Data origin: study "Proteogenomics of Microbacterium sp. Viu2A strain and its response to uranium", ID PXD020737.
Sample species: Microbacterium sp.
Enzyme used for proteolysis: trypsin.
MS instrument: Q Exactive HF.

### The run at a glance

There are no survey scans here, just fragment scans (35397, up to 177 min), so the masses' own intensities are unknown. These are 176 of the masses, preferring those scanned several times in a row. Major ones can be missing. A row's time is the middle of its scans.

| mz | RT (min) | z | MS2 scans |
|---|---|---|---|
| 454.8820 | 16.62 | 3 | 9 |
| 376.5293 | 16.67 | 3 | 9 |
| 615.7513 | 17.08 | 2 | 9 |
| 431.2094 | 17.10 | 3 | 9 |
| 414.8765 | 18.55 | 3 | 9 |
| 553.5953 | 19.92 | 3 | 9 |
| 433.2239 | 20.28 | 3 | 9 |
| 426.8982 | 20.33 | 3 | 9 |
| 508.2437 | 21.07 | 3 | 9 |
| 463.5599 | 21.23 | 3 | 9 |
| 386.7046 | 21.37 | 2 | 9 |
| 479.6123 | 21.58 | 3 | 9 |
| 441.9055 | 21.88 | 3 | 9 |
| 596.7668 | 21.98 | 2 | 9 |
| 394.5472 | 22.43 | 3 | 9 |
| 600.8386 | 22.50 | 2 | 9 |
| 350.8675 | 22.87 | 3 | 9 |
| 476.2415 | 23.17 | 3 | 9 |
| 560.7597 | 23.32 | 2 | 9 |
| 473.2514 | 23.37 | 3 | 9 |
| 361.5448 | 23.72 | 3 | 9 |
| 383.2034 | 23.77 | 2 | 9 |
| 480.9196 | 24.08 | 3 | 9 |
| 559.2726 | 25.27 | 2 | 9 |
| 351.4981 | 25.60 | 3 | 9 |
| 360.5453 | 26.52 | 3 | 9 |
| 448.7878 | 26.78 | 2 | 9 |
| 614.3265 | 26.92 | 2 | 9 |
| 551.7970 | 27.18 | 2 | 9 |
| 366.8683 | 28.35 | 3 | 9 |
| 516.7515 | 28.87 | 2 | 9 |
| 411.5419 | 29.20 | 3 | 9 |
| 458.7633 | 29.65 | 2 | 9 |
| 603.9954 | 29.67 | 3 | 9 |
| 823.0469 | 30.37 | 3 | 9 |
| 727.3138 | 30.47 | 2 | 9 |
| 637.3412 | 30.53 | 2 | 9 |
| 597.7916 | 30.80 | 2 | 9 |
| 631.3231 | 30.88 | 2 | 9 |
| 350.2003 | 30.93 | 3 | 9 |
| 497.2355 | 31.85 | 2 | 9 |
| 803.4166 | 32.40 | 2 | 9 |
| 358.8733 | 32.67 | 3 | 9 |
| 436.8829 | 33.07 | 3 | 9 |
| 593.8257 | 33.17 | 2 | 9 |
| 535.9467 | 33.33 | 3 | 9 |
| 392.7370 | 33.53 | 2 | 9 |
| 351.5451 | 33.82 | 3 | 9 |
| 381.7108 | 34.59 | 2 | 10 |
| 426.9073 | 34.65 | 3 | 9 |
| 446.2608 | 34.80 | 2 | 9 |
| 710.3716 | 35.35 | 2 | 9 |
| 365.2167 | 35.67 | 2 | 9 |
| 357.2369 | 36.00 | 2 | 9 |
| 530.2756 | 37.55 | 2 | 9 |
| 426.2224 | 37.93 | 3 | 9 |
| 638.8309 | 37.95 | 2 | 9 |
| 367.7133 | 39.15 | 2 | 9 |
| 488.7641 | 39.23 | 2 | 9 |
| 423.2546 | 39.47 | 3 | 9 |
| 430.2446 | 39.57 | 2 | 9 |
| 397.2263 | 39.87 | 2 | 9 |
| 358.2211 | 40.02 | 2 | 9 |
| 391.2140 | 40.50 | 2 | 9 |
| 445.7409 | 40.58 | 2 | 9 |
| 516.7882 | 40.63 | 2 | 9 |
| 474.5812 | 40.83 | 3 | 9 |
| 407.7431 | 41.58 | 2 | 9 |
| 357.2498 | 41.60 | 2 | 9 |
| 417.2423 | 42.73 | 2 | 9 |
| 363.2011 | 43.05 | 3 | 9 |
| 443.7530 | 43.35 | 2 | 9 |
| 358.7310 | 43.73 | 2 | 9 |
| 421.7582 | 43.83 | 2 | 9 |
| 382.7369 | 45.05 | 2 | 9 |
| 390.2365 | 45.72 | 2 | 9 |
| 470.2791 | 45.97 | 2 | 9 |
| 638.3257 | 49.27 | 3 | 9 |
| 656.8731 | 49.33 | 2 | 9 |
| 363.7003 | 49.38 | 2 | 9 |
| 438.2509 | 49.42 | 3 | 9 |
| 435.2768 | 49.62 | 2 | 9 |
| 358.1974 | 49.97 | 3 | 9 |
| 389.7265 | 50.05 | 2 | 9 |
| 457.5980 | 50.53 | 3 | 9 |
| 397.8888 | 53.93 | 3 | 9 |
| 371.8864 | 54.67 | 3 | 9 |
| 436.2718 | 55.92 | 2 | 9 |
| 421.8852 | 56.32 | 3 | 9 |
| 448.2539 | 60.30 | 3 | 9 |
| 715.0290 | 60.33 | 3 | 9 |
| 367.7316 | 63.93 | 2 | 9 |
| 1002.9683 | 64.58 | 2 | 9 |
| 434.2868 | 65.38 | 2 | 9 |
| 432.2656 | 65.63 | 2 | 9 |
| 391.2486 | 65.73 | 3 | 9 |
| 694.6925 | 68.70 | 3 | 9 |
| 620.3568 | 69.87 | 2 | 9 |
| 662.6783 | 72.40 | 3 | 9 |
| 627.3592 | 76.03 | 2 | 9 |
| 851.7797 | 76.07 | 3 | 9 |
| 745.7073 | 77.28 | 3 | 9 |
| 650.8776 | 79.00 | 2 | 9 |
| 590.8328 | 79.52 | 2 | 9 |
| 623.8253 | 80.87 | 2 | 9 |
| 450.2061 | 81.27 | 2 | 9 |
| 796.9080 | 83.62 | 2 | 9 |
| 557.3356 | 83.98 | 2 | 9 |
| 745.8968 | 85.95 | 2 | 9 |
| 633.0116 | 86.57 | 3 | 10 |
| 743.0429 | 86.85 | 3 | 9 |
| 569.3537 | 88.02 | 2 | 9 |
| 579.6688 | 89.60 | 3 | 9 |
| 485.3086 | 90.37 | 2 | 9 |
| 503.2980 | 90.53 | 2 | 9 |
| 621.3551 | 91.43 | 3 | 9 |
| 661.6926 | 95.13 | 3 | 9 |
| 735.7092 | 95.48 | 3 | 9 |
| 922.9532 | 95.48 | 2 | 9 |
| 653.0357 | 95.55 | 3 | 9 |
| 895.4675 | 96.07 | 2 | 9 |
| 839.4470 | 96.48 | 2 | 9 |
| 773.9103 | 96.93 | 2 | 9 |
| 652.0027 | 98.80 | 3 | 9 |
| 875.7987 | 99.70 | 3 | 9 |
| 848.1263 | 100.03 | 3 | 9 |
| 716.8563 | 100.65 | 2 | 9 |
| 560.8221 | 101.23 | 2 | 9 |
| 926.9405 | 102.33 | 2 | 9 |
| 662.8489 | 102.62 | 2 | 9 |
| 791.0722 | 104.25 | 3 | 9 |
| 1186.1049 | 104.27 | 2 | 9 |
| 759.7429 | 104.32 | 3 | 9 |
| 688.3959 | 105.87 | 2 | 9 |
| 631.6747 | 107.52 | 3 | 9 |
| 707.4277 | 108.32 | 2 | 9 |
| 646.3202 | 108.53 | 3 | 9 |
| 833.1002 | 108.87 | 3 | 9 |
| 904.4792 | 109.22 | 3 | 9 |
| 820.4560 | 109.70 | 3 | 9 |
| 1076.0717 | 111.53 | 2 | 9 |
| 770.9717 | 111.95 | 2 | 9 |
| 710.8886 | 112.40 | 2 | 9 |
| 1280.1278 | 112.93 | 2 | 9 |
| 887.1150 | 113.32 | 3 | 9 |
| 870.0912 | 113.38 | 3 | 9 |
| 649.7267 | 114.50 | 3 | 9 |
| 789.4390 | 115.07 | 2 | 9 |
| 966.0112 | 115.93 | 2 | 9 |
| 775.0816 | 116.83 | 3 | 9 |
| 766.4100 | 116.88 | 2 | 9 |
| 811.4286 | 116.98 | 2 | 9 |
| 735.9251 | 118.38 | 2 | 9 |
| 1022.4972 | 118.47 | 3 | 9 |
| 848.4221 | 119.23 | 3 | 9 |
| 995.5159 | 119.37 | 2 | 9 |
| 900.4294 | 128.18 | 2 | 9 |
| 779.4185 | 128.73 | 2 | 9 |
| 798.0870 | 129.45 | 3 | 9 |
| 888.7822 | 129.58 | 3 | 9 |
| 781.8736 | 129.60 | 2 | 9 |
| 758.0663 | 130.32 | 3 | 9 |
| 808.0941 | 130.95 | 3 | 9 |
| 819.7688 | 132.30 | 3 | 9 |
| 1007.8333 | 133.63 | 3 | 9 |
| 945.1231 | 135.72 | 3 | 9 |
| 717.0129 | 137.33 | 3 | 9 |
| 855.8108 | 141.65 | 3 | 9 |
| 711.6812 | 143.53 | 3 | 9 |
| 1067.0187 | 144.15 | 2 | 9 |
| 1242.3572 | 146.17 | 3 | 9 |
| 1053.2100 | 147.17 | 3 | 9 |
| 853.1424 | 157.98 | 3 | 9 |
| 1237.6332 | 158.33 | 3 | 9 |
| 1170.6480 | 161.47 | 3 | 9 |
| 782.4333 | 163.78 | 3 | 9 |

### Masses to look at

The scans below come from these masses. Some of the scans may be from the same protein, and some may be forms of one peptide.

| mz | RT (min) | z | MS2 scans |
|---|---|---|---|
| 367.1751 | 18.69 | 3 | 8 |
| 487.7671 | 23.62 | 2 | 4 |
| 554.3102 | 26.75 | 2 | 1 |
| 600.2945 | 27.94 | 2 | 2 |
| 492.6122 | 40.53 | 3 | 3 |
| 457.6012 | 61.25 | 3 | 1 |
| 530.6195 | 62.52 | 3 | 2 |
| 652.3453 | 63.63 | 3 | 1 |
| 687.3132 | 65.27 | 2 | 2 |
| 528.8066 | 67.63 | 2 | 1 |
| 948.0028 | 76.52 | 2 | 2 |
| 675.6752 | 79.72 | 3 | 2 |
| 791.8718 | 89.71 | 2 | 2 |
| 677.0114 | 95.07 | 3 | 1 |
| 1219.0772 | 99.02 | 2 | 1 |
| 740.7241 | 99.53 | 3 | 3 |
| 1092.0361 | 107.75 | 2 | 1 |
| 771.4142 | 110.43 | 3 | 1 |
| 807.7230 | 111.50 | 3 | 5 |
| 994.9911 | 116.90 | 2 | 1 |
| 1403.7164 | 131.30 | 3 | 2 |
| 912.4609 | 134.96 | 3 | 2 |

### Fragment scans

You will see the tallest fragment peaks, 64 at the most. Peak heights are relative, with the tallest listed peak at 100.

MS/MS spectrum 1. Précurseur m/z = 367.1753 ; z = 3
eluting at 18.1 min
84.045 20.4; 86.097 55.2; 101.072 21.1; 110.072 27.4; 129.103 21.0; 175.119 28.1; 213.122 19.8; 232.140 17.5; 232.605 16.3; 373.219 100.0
Annotated peaks:
y1: 175.119
y3: 373.219
imm. Q-NH3: 84.045
imm. Q: 101.072
imm. H: 110.072
Top hit: M(ox)GWHAQPTR
Probability correct: 90%
Other possibilities: none close

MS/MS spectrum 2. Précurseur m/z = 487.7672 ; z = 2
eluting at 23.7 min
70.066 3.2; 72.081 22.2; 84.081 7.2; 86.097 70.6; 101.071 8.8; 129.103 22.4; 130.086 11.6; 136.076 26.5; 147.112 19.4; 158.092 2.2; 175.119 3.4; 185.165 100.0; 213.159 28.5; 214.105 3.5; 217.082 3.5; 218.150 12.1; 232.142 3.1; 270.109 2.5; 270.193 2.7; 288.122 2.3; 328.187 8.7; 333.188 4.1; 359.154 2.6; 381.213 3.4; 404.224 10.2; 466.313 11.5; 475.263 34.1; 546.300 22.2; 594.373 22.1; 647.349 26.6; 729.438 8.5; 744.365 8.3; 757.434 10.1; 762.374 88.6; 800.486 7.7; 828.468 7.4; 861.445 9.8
Annotated peaks:
y1: 175.119
y2: 232.142
y3: 333.188
y4: 404.224
y5: 475.263
y6: 546.300
y7: 647.349
y8: 762.374
y9: 861.445
b2: 213.159
b3: 328.187
y1-NH3: 158.092
y8-H2O: 744.365
a2: 185.165
internal DT: 217.082
internal DTAA: 359.154
imm. V: 72.081
imm. L/I: 86.097
Top hit: LVDTAAATGR
Probability correct: 99%
Other possibilities: none close
Further peaks fit a co-eluting peptide: RIPVQYAK [z=2] - y1 147.112, y2 218.150, b2 270.193, y3 381.213, b4 466.313, b5 594.373, b6 757.434, b7 828.468

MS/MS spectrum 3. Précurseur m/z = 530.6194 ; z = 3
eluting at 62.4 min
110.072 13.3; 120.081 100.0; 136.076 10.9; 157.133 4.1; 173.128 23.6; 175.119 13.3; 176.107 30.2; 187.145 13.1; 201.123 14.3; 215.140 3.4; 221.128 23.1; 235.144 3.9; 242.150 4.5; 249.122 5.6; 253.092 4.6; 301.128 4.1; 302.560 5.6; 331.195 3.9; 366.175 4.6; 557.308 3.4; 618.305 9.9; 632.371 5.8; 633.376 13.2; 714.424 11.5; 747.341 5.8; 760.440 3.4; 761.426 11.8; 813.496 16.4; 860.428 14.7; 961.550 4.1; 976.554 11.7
Annotated peaks:
y3: 331.195
y6: 714.424
y7: 813.496
y8: 976.554
y9^2+: 557.308
b2: 249.122
y4-H2O^2+: 235.144
a2: 221.128
internal TL-CO: 187.145
internal TL: 215.140
internal DH: 253.092
internal HY: 301.128
internal LDH: 366.175
imm. H: 110.072
imm. F: 120.081
imm. Y: 136.076
Top hit: FTLDHYVNLRPSK
Probability correct: 99%
Other possibilities: none close

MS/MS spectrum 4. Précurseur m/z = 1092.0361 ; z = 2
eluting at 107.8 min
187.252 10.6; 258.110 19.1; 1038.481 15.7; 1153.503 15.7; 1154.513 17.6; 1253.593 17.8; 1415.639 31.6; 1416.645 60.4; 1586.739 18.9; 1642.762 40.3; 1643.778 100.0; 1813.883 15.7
Annotated peaks:
y10: 1038.481
y11: 1153.503
y13: 1415.639
y16: 1642.762
b3: 258.110
y11 iso1: 1154.513
Top hit: AGELGLGGIYVDEEFGGSGLSR
Probability correct: 60%
Other possibilities: none close

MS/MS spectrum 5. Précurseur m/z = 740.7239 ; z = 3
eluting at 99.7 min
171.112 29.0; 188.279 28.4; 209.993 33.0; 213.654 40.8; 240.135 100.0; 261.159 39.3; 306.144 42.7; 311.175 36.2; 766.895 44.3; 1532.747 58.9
Annotated peaks:
y15: 1532.747
y15^2+: 766.895
b2: 171.112
b3-H2O: 240.135
b4-H2O: 311.175
internal FL: 261.159
internal SAF: 306.144
Top hit: GISAFLVPGDSEALSFGAPEKK
Probability correct: 60%
Other possibilities: none close

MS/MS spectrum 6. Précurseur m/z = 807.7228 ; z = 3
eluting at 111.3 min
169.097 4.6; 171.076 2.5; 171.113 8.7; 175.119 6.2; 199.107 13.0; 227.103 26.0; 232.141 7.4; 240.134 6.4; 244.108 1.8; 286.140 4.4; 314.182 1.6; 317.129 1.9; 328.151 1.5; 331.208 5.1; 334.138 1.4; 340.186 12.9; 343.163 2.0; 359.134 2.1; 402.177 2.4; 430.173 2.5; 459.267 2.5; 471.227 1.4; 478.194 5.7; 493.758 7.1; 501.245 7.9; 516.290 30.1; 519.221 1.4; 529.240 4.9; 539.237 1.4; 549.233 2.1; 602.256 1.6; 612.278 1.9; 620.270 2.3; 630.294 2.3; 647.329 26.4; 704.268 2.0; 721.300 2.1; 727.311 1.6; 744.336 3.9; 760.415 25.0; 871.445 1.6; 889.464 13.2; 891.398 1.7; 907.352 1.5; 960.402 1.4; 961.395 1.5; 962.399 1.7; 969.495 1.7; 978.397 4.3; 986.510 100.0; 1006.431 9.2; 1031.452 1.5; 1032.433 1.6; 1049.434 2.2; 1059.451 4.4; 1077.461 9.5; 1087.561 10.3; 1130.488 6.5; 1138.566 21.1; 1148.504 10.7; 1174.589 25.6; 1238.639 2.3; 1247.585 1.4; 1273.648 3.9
Annotated peaks:
y1: 175.119
y2: 232.141
y3: 331.208
y4: 459.267
y5: 516.290
y6: 647.329
y7: 760.415
y8: 889.464
y9: 986.510
y9^2+: 493.758
y10: 1087.561
y11: 1174.589
y12: 1273.648
b2: 171.113
b3: 286.140
b4: 343.163
b5: 529.240
b6: 630.294
b7: 744.336
b8: 891.398
b9: 1006.431
b10: 1077.461
b11: 1148.504
b12: 1247.585
y3-NH3: 314.182
y8-H2O: 871.445
y9-NH3: 969.495
b6-H2O: 612.278
b7-NH3: 727.311
b10-H2O: 1059.451
b11-H2O: 1130.488
a5: 501.245
internal TP: 199.107
internal PE: 227.103
internal GW: 244.108
internal MGQ: 317.129
internal TPE: 328.151
internal FDA: 334.138
internal PEL: 340.186
internal DGW: 359.134
internal WTN: 402.177
internal ADGW: 430.173
internal PELM: 471.227
internal TNFD: 478.194
Top hit: VADGWTNFDAAVSTPELMGQVGR
Probability correct: 99%
Other possibilities: none close

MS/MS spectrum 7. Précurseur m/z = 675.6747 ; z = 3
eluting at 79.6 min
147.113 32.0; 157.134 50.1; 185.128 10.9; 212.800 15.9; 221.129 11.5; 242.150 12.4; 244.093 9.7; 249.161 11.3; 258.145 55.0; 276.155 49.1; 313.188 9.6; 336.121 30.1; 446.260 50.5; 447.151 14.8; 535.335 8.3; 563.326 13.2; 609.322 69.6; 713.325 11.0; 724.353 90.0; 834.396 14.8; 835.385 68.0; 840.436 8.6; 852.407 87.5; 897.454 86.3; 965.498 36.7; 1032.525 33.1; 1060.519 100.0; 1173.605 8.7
Annotated peaks:
y1: 147.113
y2: 276.155
y4: 446.260
y5: 609.322
y6: 724.353
y7: 852.407
y8: 965.498
b2: 185.128
b3: 313.188
b5: 563.326
b8: 840.436
b9: 897.454
b10: 1060.519
b11: 1173.605
y2-H2O: 258.145
y7-H2O: 834.396
y7-NH3: 835.385
a2: 157.134
a5: 535.335
a10: 1032.525
internal LQ: 242.150
internal QD: 244.093
internal DYG: 336.121
Top hit: ALQLHGGYGYLQDYGIEK
Probability correct: 99%
Other possibilities: none close

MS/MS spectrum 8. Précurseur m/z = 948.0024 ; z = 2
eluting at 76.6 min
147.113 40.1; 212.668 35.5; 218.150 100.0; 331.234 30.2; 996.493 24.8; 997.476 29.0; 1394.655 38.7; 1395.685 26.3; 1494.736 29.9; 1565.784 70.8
Annotated peaks:
y1: 147.113
y2: 218.150
y3: 331.234
b8: 996.493
b12: 1394.655
Top hit: IEADRFYTPTEAVALAK
Probability correct: 90%
Other possibilities: none close

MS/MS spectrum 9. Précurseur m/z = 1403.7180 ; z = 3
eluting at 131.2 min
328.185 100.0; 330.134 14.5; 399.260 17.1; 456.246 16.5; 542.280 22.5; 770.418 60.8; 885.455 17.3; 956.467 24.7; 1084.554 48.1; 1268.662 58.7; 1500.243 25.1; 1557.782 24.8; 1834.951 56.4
Annotated peaks:
y7: 770.418
y8: 885.455
y9: 956.467
y10: 1084.554
b3: 328.185
b5: 542.280
b13: 1268.662
internal PSTVA: 456.246
Top hit: IVDVDPSTVAVDGPVYDRPVAYPTWIDALQADAAENLPR
Probability correct: 60%
Other possibilities: none close

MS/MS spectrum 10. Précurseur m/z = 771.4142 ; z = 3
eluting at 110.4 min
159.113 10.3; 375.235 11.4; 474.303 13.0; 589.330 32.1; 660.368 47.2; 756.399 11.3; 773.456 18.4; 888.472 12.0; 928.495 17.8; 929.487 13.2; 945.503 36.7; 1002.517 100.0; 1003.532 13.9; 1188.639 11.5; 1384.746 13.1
Annotated peaks:
y3: 375.235
y4: 474.303
y5: 589.330
y6: 660.368
y7: 773.456
y8: 888.472
y9: 945.503
y10: 1002.517
y12: 1188.639
y14: 1384.746
b9: 928.495
Top hit: ATTGSLFHLPVSVGGDLADVVTR
Probability correct: 90%
Other possibilities: none close

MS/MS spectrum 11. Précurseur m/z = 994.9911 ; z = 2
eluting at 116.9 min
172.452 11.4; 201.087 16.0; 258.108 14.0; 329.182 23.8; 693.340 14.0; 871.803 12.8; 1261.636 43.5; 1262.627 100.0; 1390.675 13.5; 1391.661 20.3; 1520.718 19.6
Annotated peaks:
y11: 1261.636
y12: 1390.675
b2: 201.087
b3: 258.108
Top hit: AEGVLEEPTAWLFGNEAR
Probability correct: 90%
Other possibilities: none close

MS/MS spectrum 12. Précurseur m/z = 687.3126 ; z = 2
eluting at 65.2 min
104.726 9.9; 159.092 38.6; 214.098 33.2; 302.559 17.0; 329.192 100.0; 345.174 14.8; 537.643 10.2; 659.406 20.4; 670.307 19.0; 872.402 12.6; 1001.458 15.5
Annotated peaks:
y3: 329.192
y6: 670.307
y8: 872.402
y9: 1001.458
a2: 345.174
imm. W: 159.092
Top hit: WWETTPEDPGR
Probability correct: 90%
Other possibilities: none close

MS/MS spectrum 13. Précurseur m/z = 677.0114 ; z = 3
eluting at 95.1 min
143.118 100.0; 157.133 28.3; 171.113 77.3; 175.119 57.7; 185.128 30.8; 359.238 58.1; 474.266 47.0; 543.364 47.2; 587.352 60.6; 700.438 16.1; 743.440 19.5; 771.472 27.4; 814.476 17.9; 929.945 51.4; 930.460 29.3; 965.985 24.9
Annotated peaks:
y1: 175.119
y3: 359.238
y5: 543.364
y7: 743.440
y8: 814.476
b2: 171.113
a2: 143.118
internal LA-CO: 157.133
internal LA: 185.128
Top hit: VADDDETARELAAEAIALR
Probability correct: 90%
Other possibilities: none close

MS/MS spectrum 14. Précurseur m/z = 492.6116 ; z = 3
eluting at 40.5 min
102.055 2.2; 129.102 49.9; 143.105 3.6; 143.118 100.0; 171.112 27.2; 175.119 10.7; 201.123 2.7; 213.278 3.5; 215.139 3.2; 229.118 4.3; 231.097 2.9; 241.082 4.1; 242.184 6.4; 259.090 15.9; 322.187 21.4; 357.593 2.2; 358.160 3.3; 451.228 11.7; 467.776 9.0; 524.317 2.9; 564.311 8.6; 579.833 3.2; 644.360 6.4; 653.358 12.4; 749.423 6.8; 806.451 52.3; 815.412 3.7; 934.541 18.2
Annotated peaks:
y1: 175.119
y2: 322.187
y3: 451.228
y4: 564.311
y6: 749.423
y7: 806.451
y8: 934.541
y8^2+: 467.776
y9^2+: 524.317
y11^2+: 653.358
b2: 171.112
y10-H2O^2+: 579.833
y11-H2O^2+: 644.360
a2: 143.118
internal VE-CO: 201.123
internal VE: 229.118
internal EE-CO: 231.097
internal EE-H2O: 241.082
internal IK: 242.184
internal EE: 259.090
internal VEE: 358.160
imm. E: 102.055
Top hit: AVEEIKGGKIEFR
Probability correct: 99%
Other possibilities: none close

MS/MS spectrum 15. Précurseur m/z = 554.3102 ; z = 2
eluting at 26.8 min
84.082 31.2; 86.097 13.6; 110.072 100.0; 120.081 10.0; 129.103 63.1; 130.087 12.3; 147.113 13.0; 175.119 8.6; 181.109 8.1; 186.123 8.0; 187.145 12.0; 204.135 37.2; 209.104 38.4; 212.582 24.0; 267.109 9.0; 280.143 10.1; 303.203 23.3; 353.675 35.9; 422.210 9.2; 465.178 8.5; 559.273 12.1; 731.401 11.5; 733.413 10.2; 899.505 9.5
Annotated peaks:
y1: 147.113
y2: 204.135
y3: 303.203
y8: 899.505
b2: 209.104
b4: 422.210
b5: 559.273
b5^2+: 280.143
b6^2+: 353.675
y1-H2O: 129.103
y1-NH3: 130.087
y2-H2O: 186.123
a2: 181.109
imm. K-NH3: 84.082
imm. H: 110.072
imm. F: 120.081
Top hit: HANVHFVVGK
Probability correct: 90%
Other possibilities: none close

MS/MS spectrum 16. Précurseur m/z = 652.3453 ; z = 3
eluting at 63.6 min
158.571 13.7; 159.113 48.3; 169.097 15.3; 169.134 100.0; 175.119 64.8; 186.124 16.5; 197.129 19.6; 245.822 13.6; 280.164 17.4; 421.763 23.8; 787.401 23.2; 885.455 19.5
Annotated peaks:
y1: 175.119
y7^2+: 421.763
y14^2+: 787.401
y16^2+: 885.455
b2: 186.124
b2-NH3: 169.097
internal PV-CO: 169.134
internal PV: 197.129
Top hit: GKPVTVDADDDIRVALDR
Probability correct: 60%
Other possibilities: none close

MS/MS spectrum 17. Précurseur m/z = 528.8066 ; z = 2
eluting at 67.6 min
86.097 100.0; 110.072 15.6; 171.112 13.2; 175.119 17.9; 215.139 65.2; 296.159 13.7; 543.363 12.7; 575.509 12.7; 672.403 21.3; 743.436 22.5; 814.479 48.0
Compared with scan 13, this peptide measures about 972.41 Da lighter. Shared peaks include that scan's y1, y5, y7 and y8.
Annotated peaks:
y1: 175.119
y5: 543.363
y6: 672.403
y7: 743.436
y8: 814.479
b3-H2O: 296.159
a2: 215.139
imm. L/I: 86.097
Top hit: ELAAEAIALR
Probability correct: 99%
Other possibilities: none close

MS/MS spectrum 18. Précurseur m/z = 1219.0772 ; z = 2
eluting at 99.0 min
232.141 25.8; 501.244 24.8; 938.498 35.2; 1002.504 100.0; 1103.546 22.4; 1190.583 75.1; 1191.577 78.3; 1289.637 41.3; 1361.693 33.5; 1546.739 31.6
Compared with scan 6, this peptide measures about 15.99 Da heavier. Recurring here: scan 6's y2. Shifted by that mass: scan 6's y9 to 1002.504, y10 to 1103.546, y11 to 1190.583, y12 to 1289.637.
Annotated peaks:
y2: 232.141
y9: 1002.504
y10: 1103.546
y11: 1190.583
y12: 1289.637
y15: 1546.739
y9-CH4SO: 938.498
y11 iso1: 1191.577
Top hit: VADGWTNFDAAVSTPELM(ox)GQVGR
Probability correct: 90%
Other possibilities: none close

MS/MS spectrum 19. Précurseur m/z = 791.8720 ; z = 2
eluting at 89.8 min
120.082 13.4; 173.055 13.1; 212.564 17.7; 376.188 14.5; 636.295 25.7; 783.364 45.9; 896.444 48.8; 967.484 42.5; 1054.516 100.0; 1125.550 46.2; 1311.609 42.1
Annotated peaks:
y6: 636.295
y7: 783.364
y8: 896.444
y9: 967.484
y10: 1054.516
y11: 1125.550
y13: 1311.609
b2: 173.055
imm. F: 120.082
Top hit: DGVDAASALFSESTGR
Probability correct: 99%
Other possibilities: none close

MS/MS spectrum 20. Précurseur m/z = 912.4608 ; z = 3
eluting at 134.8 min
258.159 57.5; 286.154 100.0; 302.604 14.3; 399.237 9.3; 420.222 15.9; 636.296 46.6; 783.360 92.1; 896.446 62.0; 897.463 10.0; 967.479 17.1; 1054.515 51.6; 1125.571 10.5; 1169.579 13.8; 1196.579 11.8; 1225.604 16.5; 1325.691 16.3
Against scan 19, this peptide measures about 1152.63 Da heavier. The peaks in common include scan 19's y6, y7, y8, y9, y10 and y11. Moved by the same mass: scan 19's b2 to 1325.691 (b11 here).
Annotated peaks:
y4: 420.222
y6: 636.296
y7: 783.360
y8: 896.446
y9: 967.479
y10: 1054.515
y11: 1125.571
y12: 1196.579
y23^2+: 1225.604
b2: 286.154
b3: 399.237
b11: 1325.691
a2: 258.159
Top hit: VWLNEIIERDGVDAASALFSESTGR
Probability correct: 90%
Other possibilities: none close

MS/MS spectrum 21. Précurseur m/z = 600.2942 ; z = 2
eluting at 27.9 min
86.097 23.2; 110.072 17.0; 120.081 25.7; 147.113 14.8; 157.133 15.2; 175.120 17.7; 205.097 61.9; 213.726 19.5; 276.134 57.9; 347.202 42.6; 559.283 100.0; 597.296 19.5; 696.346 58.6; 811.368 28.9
Annotated peaks:
y1: 175.120
y3: 347.202
y5: 559.283
y6: 696.346
y7: 811.368
b2: 205.097
b3: 276.134
imm. L/I: 86.097
imm. H: 110.072
imm. F: 120.081
Top hit: FGAIDHPDTAR
Probability correct: 99%
Other possibilities: none close

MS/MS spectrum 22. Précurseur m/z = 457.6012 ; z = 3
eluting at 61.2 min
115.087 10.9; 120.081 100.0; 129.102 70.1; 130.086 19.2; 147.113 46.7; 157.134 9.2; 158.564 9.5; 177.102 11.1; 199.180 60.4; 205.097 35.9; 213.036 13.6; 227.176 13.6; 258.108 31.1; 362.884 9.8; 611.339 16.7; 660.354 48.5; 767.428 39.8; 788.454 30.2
Annotated peaks:
y1: 147.113
y6: 660.354
y7: 788.454
b2: 227.176
y1-H2O: 129.102
y1-NH3: 130.086
a2: 199.180
internal AAD: 258.108
Top hit: ILAADVKGDDLLK
Probability correct: 90%
Other possibilities: none close

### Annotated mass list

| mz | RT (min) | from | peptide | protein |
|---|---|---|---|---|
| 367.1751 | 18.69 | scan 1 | M(ox)GWHAQPTR | Acyl-CoA dehydrogenase family protein (A0AAJ6AML4) |
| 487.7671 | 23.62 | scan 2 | LVDTAAATGR | Aminoglycoside phosphotransferase domain-containing protein (A0A4Y4B521) |
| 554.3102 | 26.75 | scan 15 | HANVHFVVGK | rplA |
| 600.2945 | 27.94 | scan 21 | FGAIDHPDTAR | purL |
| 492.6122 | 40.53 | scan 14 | AVEEIKGGKIEFR | rplA |
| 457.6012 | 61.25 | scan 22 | ILAADVKGDDLLK | RNA methyltransferase (A0A4Y4B782) |
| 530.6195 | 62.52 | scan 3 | FTLDHYVNLRPSK | leuB |
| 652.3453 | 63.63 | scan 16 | GKPVTVDADDDIRVALDR (uncertain) | CBS domain-containing protein (A0ACD4B471), if the peptide is right |
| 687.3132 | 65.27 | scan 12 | WWETTPEDPGR | Sphingosine kinase (A0A4Y4B5I1) |
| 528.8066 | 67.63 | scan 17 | ELAAEAIALR | Aminoglycoside phosphotransferase domain-containing protein (A0A4Y4B521) |
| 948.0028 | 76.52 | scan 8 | IEADRFYTPTEAVALAK | rplA |
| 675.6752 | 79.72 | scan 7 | ALQLHGGYGYLQDYGIEK | Acyl-CoA dehydrogenase family protein (A0AAJ6AML4) |
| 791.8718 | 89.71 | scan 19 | DGVDAASALFSESTGR | purL |
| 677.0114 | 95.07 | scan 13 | VADDDETARELAAEAIALR | Aminoglycoside phosphotransferase domain-containing protein (A0A4Y4B521) |
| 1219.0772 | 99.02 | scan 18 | VADGWTNFDAAVSTPELM(ox)GQVGR | rplA |
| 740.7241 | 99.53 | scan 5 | GISAFLVPGDSEALSFGAPEKK (uncertain) | Acyl-CoA dehydrogenase family protein (A0AAJ6AML4), if the peptide is right |
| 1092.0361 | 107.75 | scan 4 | AGELGLGGIYVDEEFGGSGLSR (uncertain) | Acyl-CoA dehydrogenase family protein (A0AAJ6AML4), if the peptide is right |
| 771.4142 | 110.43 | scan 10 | ATTGSLFHLPVSVGGDLADVVTR | RNA methyltransferase (A0A4Y4B782) |
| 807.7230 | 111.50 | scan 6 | VADGWTNFDAAVSTPELMGQVGR | rplA |
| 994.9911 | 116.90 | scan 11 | AEGVLEEPTAWLFGNEAR | RNA methyltransferase (A0A4Y4B782) |
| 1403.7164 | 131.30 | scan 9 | IVDVDPSTVAVDGPVYDRPVAYPTWIDALQADAAENLPR (uncertain) | purL, if the peptide is right |
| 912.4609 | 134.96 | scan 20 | VWLNEIIERDGVDAASALFSESTGR | purL |

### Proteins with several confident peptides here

- Scans 1 and 7: 2 peptides of Acyl-CoA dehydrogenase family protein (PWF71_15120, A0AAJ6AML4, Microbacterium maritypicum). These scans cover residues 204-212 and 337-354 of its 401 residues. Scans 4 and 5 may belong here too.
- Scans 2, 13 and 17: 3 peptides of Aminoglycoside phosphotransferase domain-containing protein (MLI01_17330, A0A4Y4B521, Microbacterium maritypicum). These scans cover residues 76-94 and 183-192 of its 477 residues.
- Scans 6, 8, 14, 15 and 18: 4 peptides of 50S ribosomal protein L1 (rplA, A0ACD4B4H9, Microbacterium maritypicum). These scans cover residues 15-31, 104-126, 152-164 and 168-177 of its 229 residues.
- Scans 10, 11 and 22: 3 peptides of RNA methyltransferase (MLI01_11450, A0A4Y4B782, Microbacterium maritypicum). These scans cover residues 162-184, 192-204 and 207-224 of its 272 residues.
- Scans 19, 20 and 21: 3 peptides of Phosphoribosylformylglycinamidine synthase subunit PurL (purL, A0AAJ5VBL7, Microbacterium maritypicum). These scans cover residues 155-165 and 681-705 of its 776 residues. Scan 9 may belong here too.